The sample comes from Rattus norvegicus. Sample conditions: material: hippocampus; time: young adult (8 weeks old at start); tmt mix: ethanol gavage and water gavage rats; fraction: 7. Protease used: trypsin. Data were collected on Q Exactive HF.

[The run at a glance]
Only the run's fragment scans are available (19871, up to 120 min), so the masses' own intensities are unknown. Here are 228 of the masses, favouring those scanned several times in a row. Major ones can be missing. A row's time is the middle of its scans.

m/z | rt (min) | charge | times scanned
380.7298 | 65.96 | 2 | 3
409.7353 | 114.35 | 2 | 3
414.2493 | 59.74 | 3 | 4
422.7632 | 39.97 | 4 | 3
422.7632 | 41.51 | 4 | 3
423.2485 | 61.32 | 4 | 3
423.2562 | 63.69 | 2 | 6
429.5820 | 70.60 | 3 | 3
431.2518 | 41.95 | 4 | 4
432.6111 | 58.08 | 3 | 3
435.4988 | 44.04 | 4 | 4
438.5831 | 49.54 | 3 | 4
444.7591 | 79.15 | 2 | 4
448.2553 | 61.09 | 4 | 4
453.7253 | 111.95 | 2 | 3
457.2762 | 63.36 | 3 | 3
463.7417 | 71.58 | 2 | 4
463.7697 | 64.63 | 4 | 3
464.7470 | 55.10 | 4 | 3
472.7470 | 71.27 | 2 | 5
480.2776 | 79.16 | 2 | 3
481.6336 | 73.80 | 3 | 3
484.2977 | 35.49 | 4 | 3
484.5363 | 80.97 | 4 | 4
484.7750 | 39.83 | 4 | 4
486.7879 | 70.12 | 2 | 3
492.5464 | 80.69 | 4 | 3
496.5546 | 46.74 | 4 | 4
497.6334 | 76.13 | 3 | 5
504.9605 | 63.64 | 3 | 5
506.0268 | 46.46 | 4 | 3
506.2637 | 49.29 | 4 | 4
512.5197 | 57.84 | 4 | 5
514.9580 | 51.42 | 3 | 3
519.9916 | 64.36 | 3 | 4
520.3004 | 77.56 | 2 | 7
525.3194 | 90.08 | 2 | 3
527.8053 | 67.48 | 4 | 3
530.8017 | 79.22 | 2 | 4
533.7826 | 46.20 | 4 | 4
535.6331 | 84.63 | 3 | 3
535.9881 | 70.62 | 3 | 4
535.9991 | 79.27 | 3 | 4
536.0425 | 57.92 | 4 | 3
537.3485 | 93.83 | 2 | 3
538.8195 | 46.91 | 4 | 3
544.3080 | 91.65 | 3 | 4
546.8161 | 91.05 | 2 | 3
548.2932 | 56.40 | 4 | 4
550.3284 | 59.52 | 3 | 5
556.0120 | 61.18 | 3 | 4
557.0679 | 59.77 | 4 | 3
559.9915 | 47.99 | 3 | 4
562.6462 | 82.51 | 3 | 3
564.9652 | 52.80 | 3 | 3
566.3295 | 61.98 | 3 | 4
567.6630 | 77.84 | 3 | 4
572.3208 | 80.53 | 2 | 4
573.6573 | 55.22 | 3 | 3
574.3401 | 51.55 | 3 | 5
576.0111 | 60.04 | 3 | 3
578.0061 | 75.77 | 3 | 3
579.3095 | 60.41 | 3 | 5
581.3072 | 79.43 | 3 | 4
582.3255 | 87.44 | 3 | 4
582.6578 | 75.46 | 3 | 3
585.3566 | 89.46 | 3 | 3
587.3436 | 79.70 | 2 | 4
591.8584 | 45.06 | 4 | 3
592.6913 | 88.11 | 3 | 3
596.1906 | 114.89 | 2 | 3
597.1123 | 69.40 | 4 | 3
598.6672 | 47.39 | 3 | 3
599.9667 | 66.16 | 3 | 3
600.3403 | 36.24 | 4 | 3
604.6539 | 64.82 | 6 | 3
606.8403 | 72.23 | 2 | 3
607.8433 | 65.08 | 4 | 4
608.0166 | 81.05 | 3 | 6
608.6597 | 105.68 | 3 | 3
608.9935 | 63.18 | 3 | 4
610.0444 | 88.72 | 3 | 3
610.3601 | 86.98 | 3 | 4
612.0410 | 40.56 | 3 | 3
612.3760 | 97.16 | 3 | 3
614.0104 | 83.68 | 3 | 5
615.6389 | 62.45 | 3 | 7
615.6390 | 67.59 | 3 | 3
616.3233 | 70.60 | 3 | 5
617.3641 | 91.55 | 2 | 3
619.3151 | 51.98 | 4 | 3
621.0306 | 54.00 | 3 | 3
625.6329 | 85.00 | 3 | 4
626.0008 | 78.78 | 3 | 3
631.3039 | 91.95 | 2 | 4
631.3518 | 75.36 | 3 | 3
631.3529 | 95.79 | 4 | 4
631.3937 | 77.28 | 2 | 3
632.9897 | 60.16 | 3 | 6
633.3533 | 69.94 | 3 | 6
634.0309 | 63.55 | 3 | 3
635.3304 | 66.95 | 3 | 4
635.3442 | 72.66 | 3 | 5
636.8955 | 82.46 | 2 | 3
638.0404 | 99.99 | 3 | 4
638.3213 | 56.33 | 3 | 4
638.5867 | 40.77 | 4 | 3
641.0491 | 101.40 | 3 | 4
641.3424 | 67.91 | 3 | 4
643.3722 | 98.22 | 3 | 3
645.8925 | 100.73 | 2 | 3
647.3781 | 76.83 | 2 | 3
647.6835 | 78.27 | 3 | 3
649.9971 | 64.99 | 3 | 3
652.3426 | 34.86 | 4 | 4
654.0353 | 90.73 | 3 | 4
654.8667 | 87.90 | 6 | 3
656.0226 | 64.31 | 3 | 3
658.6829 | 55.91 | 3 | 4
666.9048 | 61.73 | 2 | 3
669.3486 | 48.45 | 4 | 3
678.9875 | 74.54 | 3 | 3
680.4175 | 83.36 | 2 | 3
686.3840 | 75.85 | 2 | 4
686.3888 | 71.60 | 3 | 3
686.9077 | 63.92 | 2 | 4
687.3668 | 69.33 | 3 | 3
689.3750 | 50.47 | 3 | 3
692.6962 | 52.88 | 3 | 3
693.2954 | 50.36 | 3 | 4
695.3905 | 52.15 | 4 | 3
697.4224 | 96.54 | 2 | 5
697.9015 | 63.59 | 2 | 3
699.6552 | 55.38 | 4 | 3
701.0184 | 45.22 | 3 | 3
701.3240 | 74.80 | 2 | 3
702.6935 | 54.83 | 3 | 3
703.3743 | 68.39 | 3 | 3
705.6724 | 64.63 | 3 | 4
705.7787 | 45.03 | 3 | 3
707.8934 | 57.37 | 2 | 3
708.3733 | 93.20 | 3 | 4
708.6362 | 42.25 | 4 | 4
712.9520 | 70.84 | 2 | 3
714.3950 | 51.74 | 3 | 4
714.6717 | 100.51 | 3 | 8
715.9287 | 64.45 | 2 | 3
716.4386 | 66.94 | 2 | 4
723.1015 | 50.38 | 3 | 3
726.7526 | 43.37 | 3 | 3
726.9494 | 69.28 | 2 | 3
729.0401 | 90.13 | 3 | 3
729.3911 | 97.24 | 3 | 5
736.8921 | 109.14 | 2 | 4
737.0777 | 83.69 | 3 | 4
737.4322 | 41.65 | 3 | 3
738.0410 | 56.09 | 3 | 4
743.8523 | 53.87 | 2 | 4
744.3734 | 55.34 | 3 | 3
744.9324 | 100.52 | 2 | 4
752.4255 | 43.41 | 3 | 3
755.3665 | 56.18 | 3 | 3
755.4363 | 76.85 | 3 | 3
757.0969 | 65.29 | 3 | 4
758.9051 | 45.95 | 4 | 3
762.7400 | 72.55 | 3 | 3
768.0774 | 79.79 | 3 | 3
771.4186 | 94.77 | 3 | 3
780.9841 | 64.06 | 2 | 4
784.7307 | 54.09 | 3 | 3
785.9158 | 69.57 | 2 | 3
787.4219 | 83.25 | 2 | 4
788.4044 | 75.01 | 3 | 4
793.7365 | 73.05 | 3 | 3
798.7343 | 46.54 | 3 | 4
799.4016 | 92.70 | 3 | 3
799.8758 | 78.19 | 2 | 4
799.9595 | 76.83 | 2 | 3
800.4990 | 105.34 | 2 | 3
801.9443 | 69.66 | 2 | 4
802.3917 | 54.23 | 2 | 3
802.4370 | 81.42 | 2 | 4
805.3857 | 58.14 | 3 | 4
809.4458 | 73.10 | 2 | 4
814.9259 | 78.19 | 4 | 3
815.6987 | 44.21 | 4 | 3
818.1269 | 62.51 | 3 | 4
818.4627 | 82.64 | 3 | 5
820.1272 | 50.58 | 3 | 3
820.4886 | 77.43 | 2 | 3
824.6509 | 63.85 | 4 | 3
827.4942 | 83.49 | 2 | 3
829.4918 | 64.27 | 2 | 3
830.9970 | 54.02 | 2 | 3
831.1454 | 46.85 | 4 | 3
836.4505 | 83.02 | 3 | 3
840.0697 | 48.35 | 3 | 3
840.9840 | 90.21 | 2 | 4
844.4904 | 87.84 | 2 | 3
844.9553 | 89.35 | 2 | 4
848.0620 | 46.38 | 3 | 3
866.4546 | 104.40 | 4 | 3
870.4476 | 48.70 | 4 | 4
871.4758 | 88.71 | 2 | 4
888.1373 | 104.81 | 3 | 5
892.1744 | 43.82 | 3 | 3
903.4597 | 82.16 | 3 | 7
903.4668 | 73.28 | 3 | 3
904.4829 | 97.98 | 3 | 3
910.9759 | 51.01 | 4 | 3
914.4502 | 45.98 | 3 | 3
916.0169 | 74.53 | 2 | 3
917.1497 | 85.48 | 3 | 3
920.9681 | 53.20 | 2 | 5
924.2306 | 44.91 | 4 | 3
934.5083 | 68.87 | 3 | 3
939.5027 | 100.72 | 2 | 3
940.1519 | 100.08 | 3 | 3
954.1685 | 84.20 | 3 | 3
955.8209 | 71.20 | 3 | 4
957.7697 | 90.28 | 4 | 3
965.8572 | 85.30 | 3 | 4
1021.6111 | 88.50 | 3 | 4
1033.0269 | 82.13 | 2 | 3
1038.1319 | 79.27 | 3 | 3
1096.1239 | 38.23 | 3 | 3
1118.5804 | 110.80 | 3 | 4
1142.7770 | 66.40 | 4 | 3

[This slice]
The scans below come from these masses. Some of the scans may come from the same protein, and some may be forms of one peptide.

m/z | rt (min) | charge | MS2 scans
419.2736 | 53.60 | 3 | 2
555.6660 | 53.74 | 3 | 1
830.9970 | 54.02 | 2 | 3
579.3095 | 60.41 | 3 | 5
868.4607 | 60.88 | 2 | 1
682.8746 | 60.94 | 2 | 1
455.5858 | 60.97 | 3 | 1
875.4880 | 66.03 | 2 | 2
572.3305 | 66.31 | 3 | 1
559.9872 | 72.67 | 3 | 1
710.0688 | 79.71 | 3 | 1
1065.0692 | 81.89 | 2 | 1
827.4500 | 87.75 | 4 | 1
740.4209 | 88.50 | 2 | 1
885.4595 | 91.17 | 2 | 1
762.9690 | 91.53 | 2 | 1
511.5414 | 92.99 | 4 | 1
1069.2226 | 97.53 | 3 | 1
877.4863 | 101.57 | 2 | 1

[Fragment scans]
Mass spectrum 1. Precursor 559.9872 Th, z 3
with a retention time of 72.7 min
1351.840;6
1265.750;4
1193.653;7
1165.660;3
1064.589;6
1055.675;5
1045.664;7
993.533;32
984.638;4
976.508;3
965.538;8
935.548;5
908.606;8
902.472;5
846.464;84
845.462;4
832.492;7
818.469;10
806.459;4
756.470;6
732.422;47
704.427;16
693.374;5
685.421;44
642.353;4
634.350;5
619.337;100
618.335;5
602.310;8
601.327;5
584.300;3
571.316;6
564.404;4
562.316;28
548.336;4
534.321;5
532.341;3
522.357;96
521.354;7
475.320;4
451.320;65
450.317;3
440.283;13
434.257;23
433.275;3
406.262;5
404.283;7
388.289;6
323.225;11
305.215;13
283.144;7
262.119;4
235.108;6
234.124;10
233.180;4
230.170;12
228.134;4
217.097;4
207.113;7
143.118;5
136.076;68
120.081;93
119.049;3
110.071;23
Peaks accounted for: 120.081 is imm(F), 136.076 is imm(Y), 207.113 is internal-YA-28, 228.134 is internal-LN, 234.124 is internal-NF-28, 235.108 is internal-YA, 262.119 is internal-NF, 305.215 is cleaved tag, 406.262 is a1, 434.257 is b1, 451.320 is y1, 522.357 is y2, 534.321 is a2, 562.316 is b2, 601.327 is b3-18, 602.310 is b3-17, 619.337 is b3, 685.421 is y3, 704.427 is a4, 732.422 is b4, 818.469 is a5, 832.492 is y4, 846.464 is b5, 965.538 is a6, 976.508 is b6-17, 993.533 is b6
Possible identities: {"[+304.2071]-EQGLNFYAK[+304.2071]": "99%"}
Protein: Opioid growth factor receptor-like protein 1 (Ogfrl1, Q4KLH3)

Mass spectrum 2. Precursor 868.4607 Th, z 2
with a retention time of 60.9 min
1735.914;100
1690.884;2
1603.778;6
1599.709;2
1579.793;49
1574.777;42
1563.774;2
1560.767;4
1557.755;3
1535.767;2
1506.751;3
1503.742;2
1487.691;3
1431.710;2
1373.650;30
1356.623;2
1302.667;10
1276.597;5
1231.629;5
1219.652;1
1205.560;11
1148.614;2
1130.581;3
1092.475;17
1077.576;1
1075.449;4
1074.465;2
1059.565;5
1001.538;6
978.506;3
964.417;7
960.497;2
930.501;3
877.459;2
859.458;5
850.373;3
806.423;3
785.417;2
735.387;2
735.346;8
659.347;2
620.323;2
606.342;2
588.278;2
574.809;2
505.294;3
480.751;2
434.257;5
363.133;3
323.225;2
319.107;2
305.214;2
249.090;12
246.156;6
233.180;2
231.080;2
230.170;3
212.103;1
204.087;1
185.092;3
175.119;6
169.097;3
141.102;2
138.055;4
Peaks accounted for: 175.119 is y1, 246.156 is y2, 305.214 is cleaved tag, 434.257 is b1, 505.294 is b2, 606.342 is b3, 659.347 is y7, 735.387 is b4, 806.423 is b5, 859.458 is y9, 877.459 is b6, 930.501 is y10, 960.497 is b7-18, 978.506 is b7, 1001.538 is y11, 1059.565 is b8-18, 1077.576 is b8, 1130.581 is y12, 1148.614 is b9, 1219.652 is b10, 1231.629 is y13, 1302.667 is y14, 1735.914 is parent
Possible identities: {"[+304.2071]-EATEAATVAAAAEAR": "99%"}
Protein: Synaptic vesicle membrane protein VAT-1 homolog (Vat1, Q3MIE4)

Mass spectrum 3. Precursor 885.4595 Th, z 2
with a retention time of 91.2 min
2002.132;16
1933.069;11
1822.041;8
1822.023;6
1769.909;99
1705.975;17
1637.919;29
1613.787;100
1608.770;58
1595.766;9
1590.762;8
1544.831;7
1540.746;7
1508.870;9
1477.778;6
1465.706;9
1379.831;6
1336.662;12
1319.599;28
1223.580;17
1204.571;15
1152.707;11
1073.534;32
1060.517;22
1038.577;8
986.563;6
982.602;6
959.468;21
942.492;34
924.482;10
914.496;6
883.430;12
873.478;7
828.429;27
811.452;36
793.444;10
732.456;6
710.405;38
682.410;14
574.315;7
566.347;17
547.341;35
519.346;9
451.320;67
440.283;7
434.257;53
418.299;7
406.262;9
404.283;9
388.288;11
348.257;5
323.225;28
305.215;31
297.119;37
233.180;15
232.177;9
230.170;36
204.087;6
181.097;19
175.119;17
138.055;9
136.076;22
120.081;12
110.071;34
Peaks accounted for: 136.076 is imm(Y), 305.215 is cleaved tag, 406.262 is a1, 434.257 is b1, 451.320 is y1, 519.346 is a2, 547.341 is b2, 566.347 is y2, 682.410 is a3, 710.405 is b3, 793.444 is b4-18, 811.452 is b4, 828.429 is y4, 914.496 is a5, 924.482 is b5-18, 942.492 is b5, 959.468 is y5, 1060.517 is y6, 1073.534 is b6, 1204.571 is b7, 1223.580 is y7, 1319.599 is b8, 1336.662 is y8, 1769.909 is parent
Possible identities: {"[+304.2071]-ELYTMMMDK[+304.2071]": "99%"}
Protein: Ubiquitin carboxyl-terminal hydrolase 8 (Usp8, D3ZN39)

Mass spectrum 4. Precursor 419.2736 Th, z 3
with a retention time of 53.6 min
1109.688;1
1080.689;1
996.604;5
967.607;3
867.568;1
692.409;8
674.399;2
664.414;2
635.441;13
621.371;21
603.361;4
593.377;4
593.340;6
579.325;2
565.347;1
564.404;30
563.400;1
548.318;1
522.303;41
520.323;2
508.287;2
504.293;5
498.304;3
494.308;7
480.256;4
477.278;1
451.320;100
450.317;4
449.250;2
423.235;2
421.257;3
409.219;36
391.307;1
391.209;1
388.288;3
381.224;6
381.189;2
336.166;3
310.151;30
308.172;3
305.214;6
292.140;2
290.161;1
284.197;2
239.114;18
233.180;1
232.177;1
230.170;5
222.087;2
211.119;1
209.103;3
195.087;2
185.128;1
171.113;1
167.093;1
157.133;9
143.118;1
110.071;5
Peaks accounted for: 110.071 is imm(H), 143.118 is internal-AV-28, 157.133 is internal-AL-28, 171.113 is internal-AV, 185.128 is internal-AL, 209.103 is internal-HA, 211.119 is a2, 239.114 is b2, 284.197 is internal-AVL, 292.140 is b3-18, 305.214 is cleaved tag, 308.172 is internal-HAV, 310.151 is b3, 381.224 is a4, 391.209 is b4-18, 409.219 is b4, 421.257 is internal-HAVL, 451.320 is y1, 494.308 is a5, 504.293 is b5-18, 522.303 is b5, 564.404 is y2, 593.377 is a6, 603.361 is b6-18, 621.371 is b6, 635.441 is y3, 664.414 is a7, 674.399 is b7-18, 692.409 is b7
Possible identities: {"THAVLVALK[+304.2071]": "99%"}
Protein: Proteasome subunit alpha type-1 (Psma1, P18420)

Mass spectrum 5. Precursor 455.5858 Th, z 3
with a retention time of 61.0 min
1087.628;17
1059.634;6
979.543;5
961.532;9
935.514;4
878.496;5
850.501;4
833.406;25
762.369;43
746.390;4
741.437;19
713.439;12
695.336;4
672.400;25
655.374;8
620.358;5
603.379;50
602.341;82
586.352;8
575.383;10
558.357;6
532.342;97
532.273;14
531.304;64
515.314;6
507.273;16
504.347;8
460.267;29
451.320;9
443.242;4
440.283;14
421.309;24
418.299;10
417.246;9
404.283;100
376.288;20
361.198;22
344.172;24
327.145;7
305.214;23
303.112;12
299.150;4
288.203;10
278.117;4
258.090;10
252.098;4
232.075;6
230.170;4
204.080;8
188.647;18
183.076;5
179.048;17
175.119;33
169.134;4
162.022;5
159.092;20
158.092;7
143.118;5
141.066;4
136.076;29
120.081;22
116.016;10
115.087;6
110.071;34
Peaks accounted for: 158.092 is y1-17, 159.092 is imm(W), 175.119 is y1, 204.080 is internal-AC[+57.0215]-28, 232.075 is internal-AC[+57.0215], 303.112 is internal-AC[+57.0215]A, 305.214 is cleaved tag, 344.172 is y2-17, 361.198 is y2, 376.288 is a1, 404.283 is b1, 443.242 is y3-17, 460.267 is y3, 504.347 is a2, 515.314 is b2-17, 531.304 is y4, 532.342 is b2, 575.383 is a3, 586.352 is b3-17, 602.341 is y5, 603.379 is b3, 762.369 is y6, 833.406 is y7
Possible identities: {"[+304.2071]-VQAC[+57.0215]AAVWR": "99%"}
Protein: EARP and GARP complex-interacting protein 1 (Eipr1, Q5PPK9)

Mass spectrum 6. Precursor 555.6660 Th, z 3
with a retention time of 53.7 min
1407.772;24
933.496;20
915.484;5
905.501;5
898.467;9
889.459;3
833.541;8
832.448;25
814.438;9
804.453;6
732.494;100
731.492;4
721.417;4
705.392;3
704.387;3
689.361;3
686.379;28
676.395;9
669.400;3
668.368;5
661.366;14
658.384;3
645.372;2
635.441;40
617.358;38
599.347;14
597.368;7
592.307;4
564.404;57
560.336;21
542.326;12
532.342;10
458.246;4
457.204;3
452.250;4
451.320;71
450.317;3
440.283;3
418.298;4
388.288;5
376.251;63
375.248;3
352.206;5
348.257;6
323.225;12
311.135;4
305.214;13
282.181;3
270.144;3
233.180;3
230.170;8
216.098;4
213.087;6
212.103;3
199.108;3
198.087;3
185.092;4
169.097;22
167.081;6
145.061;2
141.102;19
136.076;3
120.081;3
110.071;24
Peaks accounted for: 141.102 is internal-PA-28, 145.061 is internal-SG, 167.081 is internal-PS-18, 169.097 is internal-PA, 185.092 is internal-PS, 198.087 is internal-SQ-18, 199.108 is internal-TP, 216.098 is internal-SQ, 270.144 is internal-TPA, 282.181 is internal-PAL, 305.214 is cleaved tag, 348.257 is a1, 376.251 is b1, 451.320 is y1, 457.204 is internal-PSGSQ, 532.342 is a3, 542.326 is b3-18, 560.336 is b3, 564.404 is y2, 599.347 is b4-18, 617.358 is b4, 635.441 is y3, 645.372 is y10^2+, 676.395 is a5, 686.379 is b5-18, 704.387 is b5, 732.494 is y4, 804.453 is a6, 814.438 is b6-18, 832.448 is b6, 833.541 is y5, 905.501 is a7, 915.484 is b7-18, 933.496 is b7
Possible identities: {"[+304.2071]-APSGSQTPALK[+304.2071]": "99%"}
Protein: DDHD domain containing 1 (Ddhd1, A0A8I5ZSB2)

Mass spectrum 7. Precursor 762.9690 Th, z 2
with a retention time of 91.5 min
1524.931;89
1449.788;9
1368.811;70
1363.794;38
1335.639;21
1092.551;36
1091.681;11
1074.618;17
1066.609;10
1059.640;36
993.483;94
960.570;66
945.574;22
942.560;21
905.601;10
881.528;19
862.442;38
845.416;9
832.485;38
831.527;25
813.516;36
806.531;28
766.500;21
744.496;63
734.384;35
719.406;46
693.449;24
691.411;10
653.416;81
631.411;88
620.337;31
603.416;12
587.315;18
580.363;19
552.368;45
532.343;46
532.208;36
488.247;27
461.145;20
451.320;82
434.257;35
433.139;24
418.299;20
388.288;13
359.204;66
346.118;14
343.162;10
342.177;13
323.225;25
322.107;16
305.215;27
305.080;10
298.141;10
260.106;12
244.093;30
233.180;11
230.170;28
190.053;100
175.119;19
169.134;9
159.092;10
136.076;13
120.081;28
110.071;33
Peaks accounted for: 159.092 is imm(W), 305.215 is cleaved tag, 434.257 is b1, 451.320 is y1, 580.363 is y2, 620.337 is b2, 691.411 is a3, 693.449 is y3, 719.406 is b3, 806.531 is y4, 832.485 is b4, 905.601 is y5, 945.574 is b5, 1074.618 is b6, 1091.681 is y6, 1524.931 is parent
Possible identities: {"[+304.2071]-EWVLLEK[+304.2071]": "99%"}
Protein: Exportin-4 (Xpo4, A0ABK0LER7)

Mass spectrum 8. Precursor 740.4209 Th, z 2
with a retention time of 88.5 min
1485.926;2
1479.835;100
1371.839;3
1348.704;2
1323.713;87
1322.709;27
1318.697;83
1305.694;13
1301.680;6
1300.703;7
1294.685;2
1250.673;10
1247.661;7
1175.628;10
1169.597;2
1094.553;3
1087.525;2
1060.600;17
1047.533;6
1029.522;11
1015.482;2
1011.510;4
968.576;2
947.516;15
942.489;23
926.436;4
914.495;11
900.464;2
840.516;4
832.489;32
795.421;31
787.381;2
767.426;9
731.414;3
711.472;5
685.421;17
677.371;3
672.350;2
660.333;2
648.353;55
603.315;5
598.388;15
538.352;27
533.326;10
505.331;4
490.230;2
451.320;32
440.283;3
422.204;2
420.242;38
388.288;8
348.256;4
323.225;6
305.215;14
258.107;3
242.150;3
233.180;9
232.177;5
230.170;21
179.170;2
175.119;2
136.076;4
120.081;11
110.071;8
Peaks accounted for: 120.081 is imm(F), 305.215 is cleaved tag, 420.242 is b1, 451.320 is y1, 505.331 is a2, 533.326 is b2, 538.352 is y2, 648.353 is b3, 685.421 is y3, 731.414 is parent-18^2+, 767.426 is a4, 795.421 is b4, 832.489 is y4, 914.495 is a5, 942.489 is b5, 947.516 is y5, 1011.510 is b6-18, 1029.522 is b6, 1060.600 is y6, 1479.835 is parent
Possible identities: {"[+304.2071]-DIDFFSK[+304.2071]": "99%"}
Protein: Similar to CG31653-PA, isoform CRA_a (Bltp3b, A6IFS5)

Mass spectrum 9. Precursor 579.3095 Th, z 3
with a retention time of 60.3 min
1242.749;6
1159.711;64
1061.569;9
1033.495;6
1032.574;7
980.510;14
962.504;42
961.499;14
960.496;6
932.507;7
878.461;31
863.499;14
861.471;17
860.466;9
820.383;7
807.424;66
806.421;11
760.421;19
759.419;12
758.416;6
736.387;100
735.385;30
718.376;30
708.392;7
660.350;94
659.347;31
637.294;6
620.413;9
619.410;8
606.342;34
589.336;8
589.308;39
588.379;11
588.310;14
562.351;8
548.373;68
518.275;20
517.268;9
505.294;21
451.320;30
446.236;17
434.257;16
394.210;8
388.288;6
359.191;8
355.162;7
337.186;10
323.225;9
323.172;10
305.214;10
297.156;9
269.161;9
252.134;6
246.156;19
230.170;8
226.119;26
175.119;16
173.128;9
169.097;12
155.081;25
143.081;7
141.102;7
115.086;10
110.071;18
Same neutral mass as scan 2, in a different charge state. Shared peaks include that scan's b1, b2, b3, b4, b5, y1, y2 and y7.
Peaks accounted for: 175.119 is y1, 246.156 is y2, 305.214 is cleaved tag, 434.257 is b1, 446.236 is y4, 505.294 is b2, 517.268 is y5, 588.310 is y6, 606.342 is b3, 659.347 is y7, 735.385 is b4, 758.416 is y8, 806.421 is b5, 960.496 is b7-18
Possible identities: {"[+304.2071]-EATEAATVAAAAEAR": "99%"}
Protein: Synaptic vesicle membrane protein VAT-1 homolog (Vat1, Q3MIE4)

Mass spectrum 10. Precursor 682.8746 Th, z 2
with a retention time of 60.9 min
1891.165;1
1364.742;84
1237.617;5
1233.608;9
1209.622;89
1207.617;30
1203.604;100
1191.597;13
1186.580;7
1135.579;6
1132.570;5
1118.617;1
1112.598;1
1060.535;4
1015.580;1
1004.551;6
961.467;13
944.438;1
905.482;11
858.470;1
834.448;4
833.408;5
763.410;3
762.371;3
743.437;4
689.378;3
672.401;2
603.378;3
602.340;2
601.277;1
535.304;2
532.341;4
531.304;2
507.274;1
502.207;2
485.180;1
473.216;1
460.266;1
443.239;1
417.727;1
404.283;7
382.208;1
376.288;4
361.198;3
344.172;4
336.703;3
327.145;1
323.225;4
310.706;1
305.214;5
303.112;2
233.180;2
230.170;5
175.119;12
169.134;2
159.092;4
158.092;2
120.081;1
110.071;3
Same neutral mass as scan 5, at another charge and at about the same time. Recurring here: scan 5's b3, y1, y2, y3, y4, y5, y6 and y7.
Peaks accounted for: 158.092 is y1-17, 159.092 is imm(W), 175.119 is y1, 305.214 is cleaved tag, 344.172 is y2-17, 361.198 is y2, 376.288 is a1, 404.283 is b1, 443.239 is y3-17, 460.266 is y3, 531.304 is y4, 532.341 is b2, 602.340 is y5, 603.378 is b3, 762.371 is y6, 763.410 is b4, 833.408 is y7, 834.448 is b5, 905.482 is b6, 944.438 is y8-17, 961.467 is y8, 1004.551 is b7, 1364.742 is parent
Possible identities: {"[+304.2071]-VQAC[+57.0215]AAVWR": "99%"}
Protein: EARP and GARP complex-interacting protein 1 (Eipr1, Q5PPK9)

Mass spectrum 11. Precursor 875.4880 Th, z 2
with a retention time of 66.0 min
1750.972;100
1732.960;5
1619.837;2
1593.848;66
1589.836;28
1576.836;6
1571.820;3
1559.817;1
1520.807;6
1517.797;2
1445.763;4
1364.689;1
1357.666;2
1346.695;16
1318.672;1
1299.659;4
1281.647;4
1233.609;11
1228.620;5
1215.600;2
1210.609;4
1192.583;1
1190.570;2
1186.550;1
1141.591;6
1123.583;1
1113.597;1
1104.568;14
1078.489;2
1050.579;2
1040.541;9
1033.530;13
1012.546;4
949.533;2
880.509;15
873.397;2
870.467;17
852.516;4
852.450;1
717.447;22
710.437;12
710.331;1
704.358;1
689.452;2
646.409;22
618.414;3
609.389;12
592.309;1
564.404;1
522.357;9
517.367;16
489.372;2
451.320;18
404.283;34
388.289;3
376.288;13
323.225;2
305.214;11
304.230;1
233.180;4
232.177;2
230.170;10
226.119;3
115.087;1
Peaks accounted for: 305.214 is cleaved tag, 376.288 is a1, 404.283 is b1, 451.320 is y1, 489.372 is a2, 517.367 is b2, 522.357 is y2, 609.389 is y3, 618.414 is a3, 646.409 is b3, 689.452 is a4, 710.437 is y4, 717.447 is b4, 852.450 is y5-18, 852.516 is a5, 870.467 is y5, 880.509 is b5, 1012.546 is a6, 1033.530 is y6, 1040.541 is b6, 1104.568 is y7, 1113.597 is a7, 1123.583 is b7-18, 1141.591 is b7, 1210.609 is b8-18, 1215.600 is y8-18, 1228.620 is b8, 1233.609 is y8, 1281.647 is b9-18, 1299.659 is b9, 1346.695 is y9
Possible identities: {"[+304.2071]-VIEAYC[+57.0215]TSAK[+304.2071]": "99%"}
Protein: Rho guanine nucleotide exchange factor 7 (Arhgef7, O55043)

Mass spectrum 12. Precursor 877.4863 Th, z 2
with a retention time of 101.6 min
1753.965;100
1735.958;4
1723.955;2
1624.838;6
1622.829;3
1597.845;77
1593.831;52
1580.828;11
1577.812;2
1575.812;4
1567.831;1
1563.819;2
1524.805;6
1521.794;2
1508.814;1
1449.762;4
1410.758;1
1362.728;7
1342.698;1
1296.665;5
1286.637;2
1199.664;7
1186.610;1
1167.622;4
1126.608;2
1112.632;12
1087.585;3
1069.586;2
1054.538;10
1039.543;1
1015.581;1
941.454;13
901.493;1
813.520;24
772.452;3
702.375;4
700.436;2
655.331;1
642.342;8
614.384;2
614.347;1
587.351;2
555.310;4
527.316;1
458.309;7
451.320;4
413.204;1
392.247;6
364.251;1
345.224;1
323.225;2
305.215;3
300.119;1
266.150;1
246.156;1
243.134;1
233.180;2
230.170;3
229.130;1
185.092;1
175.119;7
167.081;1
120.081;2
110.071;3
Peaks accounted for: 175.119 is y1, 229.130 is y2-17, 246.156 is y2, 300.119 is internal-PSD, 305.215 is cleaved tag, 345.224 is y3, 364.251 is a1, 392.247 is b1, 413.204 is internal-PSDL, 458.309 is y4, 527.316 is a2, 555.310 is b2, 587.351 is y5, 614.347 is a3, 642.342 is b3, 655.331 is internal-PSDLIE, 700.436 is y6, 813.520 is y7, 941.454 is b6, 1015.581 is y9, 1054.538 is b7, 1112.632 is y10, 1167.622 is b8, 1199.664 is y11, 1296.665 is b9, 1362.728 is y12, 1508.814 is b11, 1753.965 is parent
Possible identities: {"[+304.2071]-SYSPSDLIELVAR": "99%"}
Protein: Elongator complex protein 3 (Elp3, D4ACM1)

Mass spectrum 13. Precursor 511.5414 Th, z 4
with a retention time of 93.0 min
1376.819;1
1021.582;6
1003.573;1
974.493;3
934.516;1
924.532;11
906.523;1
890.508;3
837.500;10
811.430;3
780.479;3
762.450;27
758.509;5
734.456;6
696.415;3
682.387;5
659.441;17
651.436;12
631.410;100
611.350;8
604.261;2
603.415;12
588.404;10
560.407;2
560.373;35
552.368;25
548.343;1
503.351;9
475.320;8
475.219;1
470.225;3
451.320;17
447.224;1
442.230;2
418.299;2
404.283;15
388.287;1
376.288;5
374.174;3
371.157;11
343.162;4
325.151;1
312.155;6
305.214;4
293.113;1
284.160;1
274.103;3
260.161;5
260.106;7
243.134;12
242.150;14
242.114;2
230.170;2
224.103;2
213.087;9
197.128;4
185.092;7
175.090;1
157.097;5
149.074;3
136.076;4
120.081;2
Peaks accounted for: none
Possible identities: no confident match

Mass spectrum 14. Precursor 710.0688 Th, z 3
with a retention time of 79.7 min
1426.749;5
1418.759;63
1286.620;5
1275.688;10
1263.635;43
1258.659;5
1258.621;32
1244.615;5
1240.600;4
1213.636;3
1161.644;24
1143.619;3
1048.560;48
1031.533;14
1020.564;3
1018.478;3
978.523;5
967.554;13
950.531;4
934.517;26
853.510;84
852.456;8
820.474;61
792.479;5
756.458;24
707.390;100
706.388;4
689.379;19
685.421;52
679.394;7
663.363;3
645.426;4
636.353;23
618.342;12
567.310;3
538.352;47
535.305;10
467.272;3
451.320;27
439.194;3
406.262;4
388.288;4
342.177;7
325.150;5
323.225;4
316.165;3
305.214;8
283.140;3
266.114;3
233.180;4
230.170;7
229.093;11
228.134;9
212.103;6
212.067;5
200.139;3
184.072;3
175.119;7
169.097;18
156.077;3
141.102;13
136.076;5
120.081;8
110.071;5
Peaks accounted for: 120.081 is imm(F), 141.102 is internal-PA-28, 169.097 is internal-PA, 200.139 is internal-IN-28, 212.103 is internal-NP, 228.134 is internal-IN, 229.093 is internal-NN, 283.140 is internal-NPA, 305.214 is cleaved tag, 316.165 is internal-PAF, 342.177 is internal-INN, 406.262 is b1, 451.320 is y1, 535.305 is b2, 538.352 is y2, 618.342 is b3-18, 636.353 is b3, 679.394 is a4, 685.421 is y3, 689.379 is b4-18, 707.390 is b4, 756.458 is y4, 792.479 is a5, 820.474 is b5, 853.510 is y5, 934.517 is b6, 950.531 is y6-17, 967.554 is y6, 1020.564 is a7, 1031.533 is b7-17, 1048.560 is b7, 1161.644 is b8, 1258.659 is b9-17, 1275.688 is b9, 1426.749 is b11-17
Possible identities: {"[+304.2071]-TETAINNLNPAFSK[+304.2071]": "99%"}
Protein: Copine-2 (Cpne2, F1M1L9)

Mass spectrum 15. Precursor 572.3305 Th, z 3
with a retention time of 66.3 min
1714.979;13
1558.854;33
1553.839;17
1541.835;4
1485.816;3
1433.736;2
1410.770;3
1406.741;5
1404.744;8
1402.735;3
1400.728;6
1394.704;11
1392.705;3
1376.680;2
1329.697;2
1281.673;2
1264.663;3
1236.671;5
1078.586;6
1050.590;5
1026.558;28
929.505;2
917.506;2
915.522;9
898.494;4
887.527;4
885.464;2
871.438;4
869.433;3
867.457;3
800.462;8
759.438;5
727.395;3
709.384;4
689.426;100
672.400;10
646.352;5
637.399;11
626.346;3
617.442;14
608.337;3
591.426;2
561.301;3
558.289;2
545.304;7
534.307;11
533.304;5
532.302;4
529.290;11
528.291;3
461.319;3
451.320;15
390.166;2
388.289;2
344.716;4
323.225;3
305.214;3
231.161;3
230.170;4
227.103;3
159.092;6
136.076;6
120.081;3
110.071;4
Peaks accounted for: 136.076 is imm(Y), 159.092 is imm(W), 227.103 is internal-PE, 231.161 is b1^2+, 305.214 is cleaved tag, 390.166 is internal-PEY, 451.320 is y1, 461.319 is b1, 637.399 is y2, 672.400 is b3-17, 689.426 is b3, 800.462 is y3, 887.527 is a5, 898.494 is b5-17, 915.522 is b5, 929.505 is y4, 1026.558 is y5, 1050.590 is a6, 1078.586 is b6, 1236.671 is a7, 1264.663 is b7, 1714.979 is parent
Possible identities: {"[+304.2071]-RLDPEYWK[+304.2071]": "99%"}
Protein: Sphingomyelin synthase-related protein 1 (Samd8, Q641X0)

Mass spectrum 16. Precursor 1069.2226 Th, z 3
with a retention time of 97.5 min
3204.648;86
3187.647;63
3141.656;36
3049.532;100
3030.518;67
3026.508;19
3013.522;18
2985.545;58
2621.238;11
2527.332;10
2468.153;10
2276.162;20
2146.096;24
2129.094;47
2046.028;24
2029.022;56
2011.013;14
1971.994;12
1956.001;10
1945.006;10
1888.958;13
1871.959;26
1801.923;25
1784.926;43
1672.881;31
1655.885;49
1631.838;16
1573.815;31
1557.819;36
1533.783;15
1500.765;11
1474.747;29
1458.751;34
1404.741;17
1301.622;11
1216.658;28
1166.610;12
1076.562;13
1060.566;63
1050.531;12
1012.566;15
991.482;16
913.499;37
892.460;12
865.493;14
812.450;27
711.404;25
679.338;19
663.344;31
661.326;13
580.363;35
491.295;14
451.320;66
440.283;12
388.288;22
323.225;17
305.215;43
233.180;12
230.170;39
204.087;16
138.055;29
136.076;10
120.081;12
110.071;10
Peaks accounted for: none
Possible identities: no peptide assigned

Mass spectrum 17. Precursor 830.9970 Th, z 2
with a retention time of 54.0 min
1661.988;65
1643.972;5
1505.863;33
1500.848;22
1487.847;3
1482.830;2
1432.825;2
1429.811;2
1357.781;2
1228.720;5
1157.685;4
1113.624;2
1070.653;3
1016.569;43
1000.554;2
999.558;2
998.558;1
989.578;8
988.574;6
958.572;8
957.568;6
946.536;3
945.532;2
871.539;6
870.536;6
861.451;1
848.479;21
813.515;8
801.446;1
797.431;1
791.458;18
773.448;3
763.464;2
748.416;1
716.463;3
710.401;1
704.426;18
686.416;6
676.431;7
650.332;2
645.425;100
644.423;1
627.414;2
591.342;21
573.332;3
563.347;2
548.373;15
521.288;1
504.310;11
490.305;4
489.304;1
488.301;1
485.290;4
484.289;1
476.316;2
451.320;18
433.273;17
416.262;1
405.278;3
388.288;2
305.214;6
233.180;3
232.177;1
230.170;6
Peaks accounted for: 305.214 is cleaved tag, 405.278 is a1, 433.273 is b1, 451.320 is y1, 476.316 is a2, 504.310 is b2, 548.373 is y2, 563.347 is a3, 573.332 is b3-18, 591.342 is b3, 627.414 is y3-18, 645.425 is y3, 676.431 is a4, 686.416 is b4-18, 704.426 is b4, 716.463 is y4, 763.464 is a5, 773.448 is b5-18, 791.458 is b5, 813.515 is y5, 848.479 is b6, 870.536 is y6, 945.532 is b7, 957.568 is y7, 988.574 is a8, 998.558 is b8-18, 999.558 is b8-18 iso1, 1000.554 is b8-18 iso2, 1016.569 is b8, 1070.653 is y8, 1113.624 is b9, 1157.685 is y9, 1228.720 is y10
Possible identities: {"[+304.2071]-QASISGPAPPK[+304.2071]": "99%"}
Protein: Synapsin-1 (Syn1, P09951)

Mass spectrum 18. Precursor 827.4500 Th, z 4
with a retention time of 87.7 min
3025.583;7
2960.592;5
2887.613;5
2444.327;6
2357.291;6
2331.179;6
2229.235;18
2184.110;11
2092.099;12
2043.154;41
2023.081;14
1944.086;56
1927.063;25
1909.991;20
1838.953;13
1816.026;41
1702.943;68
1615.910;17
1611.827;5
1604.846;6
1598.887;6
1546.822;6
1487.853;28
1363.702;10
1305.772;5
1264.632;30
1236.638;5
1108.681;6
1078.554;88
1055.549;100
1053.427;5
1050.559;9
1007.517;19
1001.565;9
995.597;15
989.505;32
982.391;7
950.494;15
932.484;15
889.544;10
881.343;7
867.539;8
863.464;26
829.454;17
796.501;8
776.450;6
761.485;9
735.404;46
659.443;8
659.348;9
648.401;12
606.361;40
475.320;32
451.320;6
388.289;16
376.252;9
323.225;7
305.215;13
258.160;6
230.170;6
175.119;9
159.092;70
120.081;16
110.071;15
Peaks accounted for: 159.092 is imm(W), 175.119 is y1, 305.215 is cleaved tag, 376.252 is b1, 475.320 is b2, 606.361 is b3, 648.401 is internal-SQK[+304.2071], 659.348 is y5, 735.404 is b4, 761.485 is internal-LSQK[+304.2071], 829.454 is y7, 863.464 is b5, 932.484 is b6-18, 950.494 is b6, 989.505 is b7-18, 1007.517 is b7, 1050.559 is a8, 1055.549 is y9, 1078.554 is b8, 1236.638 is a9, 1264.632 is b9, 1363.702 is b10, 1487.853 is y10, 1598.887 is y11-17, 1604.846 is b12, 1615.910 is y11, 1702.943 is y12, 1816.026 is y13, 1927.063 is y14-17, 1944.086 is y14, 2043.154 is y15, 2229.235 is y16, 2357.291 is y18, 2444.327 is y19
Possible identities: {"[+304.2071]-AVMEQSGAWVQLSQK[+304.2071]PEGINLQER": "99%"}
Protein: NOVA alternative splicing regulator 2 (Nova2, F1M4H5)

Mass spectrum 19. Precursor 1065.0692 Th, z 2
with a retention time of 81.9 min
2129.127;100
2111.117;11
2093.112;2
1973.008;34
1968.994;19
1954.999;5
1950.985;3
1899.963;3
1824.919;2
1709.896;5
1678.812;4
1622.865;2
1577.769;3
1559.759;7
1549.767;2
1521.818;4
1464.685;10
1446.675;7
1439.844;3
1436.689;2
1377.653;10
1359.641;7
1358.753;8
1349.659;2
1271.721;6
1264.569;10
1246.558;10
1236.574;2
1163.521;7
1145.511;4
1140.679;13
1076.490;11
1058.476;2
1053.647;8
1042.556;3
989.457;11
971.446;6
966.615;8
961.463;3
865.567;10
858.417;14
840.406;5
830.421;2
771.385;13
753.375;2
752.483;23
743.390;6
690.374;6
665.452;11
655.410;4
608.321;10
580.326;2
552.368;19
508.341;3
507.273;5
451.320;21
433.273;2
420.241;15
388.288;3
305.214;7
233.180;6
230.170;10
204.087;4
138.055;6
Peaks accounted for: 305.214 is cleaved tag, 420.241 is b1, 451.320 is y1, 507.273 is b2, 552.368 is y2, 580.326 is a3, 608.321 is b3, 665.452 is y3, 743.390 is a4, 752.483 is y4, 753.375 is b4-18, 771.385 is b4, 830.421 is a5, 840.406 is b5-18, 858.417 is b5, 865.567 is y5, 961.463 is a6, 966.615 is y6, 971.446 is b6-18, 989.457 is b6, 1053.647 is y7, 1058.476 is b7-18, 1076.490 is b7, 1140.679 is y8, 1145.511 is b8-18, 1163.521 is b8, 1236.574 is a9, 1246.558 is b9-18, 1264.569 is b9, 1271.721 is y9, 1349.659 is a10, 1358.753 is y10, 1359.641 is b10-18, 1377.653 is b10, 1436.689 is a11, 1446.675 is b11-18, 1464.685 is b11, 1521.818 is y11, 1549.767 is a12, 1559.759 is b12-18, 1577.769 is b12, 1622.865 is y12, 1678.812 is b13, 1709.896 is y13, 2129.127 is parent
Possible identities: {"[+304.2071]-DSTYSMSSTLSLTK[+304.2071]": "99%"}
Protein: Ig kappa chain C region, A allele (P01836)

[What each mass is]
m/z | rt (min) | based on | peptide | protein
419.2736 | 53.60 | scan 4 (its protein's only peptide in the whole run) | THAVLVALK[+304.2071] | Psma1 (rests on one peptide)
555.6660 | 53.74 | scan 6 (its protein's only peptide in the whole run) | [+304.2071]-APSGSQTPALK[+304.2071] | Ddhd1 (rests on one peptide)
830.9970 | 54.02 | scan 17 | [+304.2071]-QASISGPAPPK[+304.2071] | Syn1
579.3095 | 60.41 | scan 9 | [+304.2071]-EATEAATVAAAAEAR | Vat1
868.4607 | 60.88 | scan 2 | [+304.2071]-EATEAATVAAAAEAR | Vat1
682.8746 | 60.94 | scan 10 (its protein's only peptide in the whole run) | [+304.2071]-VQAC[+57.0215]AAVWR | Eipr1 (rests on one peptide)
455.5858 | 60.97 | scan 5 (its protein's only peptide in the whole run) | [+304.2071]-VQAC[+57.0215]AAVWR | Eipr1 (rests on one peptide)
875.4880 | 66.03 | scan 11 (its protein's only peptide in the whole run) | [+304.2071]-VIEAYC[+57.0215]TSAK[+304.2071] | Arhgef7 (rests on one peptide)
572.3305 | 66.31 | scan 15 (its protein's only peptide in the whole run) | [+304.2071]-RLDPEYWK[+304.2071] | Samd8 (rests on one peptide)
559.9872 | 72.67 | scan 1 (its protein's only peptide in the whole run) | [+304.2071]-EQGLNFYAK[+304.2071] | Ogfrl1 (rests on one peptide)
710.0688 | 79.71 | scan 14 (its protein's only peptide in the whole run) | [+304.2071]-TETAINNLNPAFSK[+304.2071] | Cpne2 (rests on one peptide)
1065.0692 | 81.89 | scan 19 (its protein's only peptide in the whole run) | [+304.2071]-DSTYSMSSTLSLTK[+304.2071] | Ig kappa chain C region, A allele (P01836) (rests on one peptide)
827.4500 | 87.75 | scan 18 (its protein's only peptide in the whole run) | [+304.2071]-AVMEQSGAWVQLSQK[+304.2071]PEGINLQER | Nova2 (rests on one peptide)
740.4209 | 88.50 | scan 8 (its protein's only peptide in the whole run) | [+304.2071]-DIDFFSK[+304.2071] | Bltp3b (rests on one peptide)
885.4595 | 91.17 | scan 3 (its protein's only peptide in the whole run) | [+304.2071]-ELYTMMMDK[+304.2071] | Usp8 (rests on one peptide)
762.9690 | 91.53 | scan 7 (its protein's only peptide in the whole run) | [+304.2071]-EWVLLEK[+304.2071] | Xpo4 (rests on one peptide)
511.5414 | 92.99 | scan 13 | no label | -
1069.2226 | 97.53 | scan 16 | no label | -
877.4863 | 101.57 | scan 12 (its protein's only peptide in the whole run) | [+304.2071]-SYSPSDLIELVAR | Elp3 (rests on one peptide)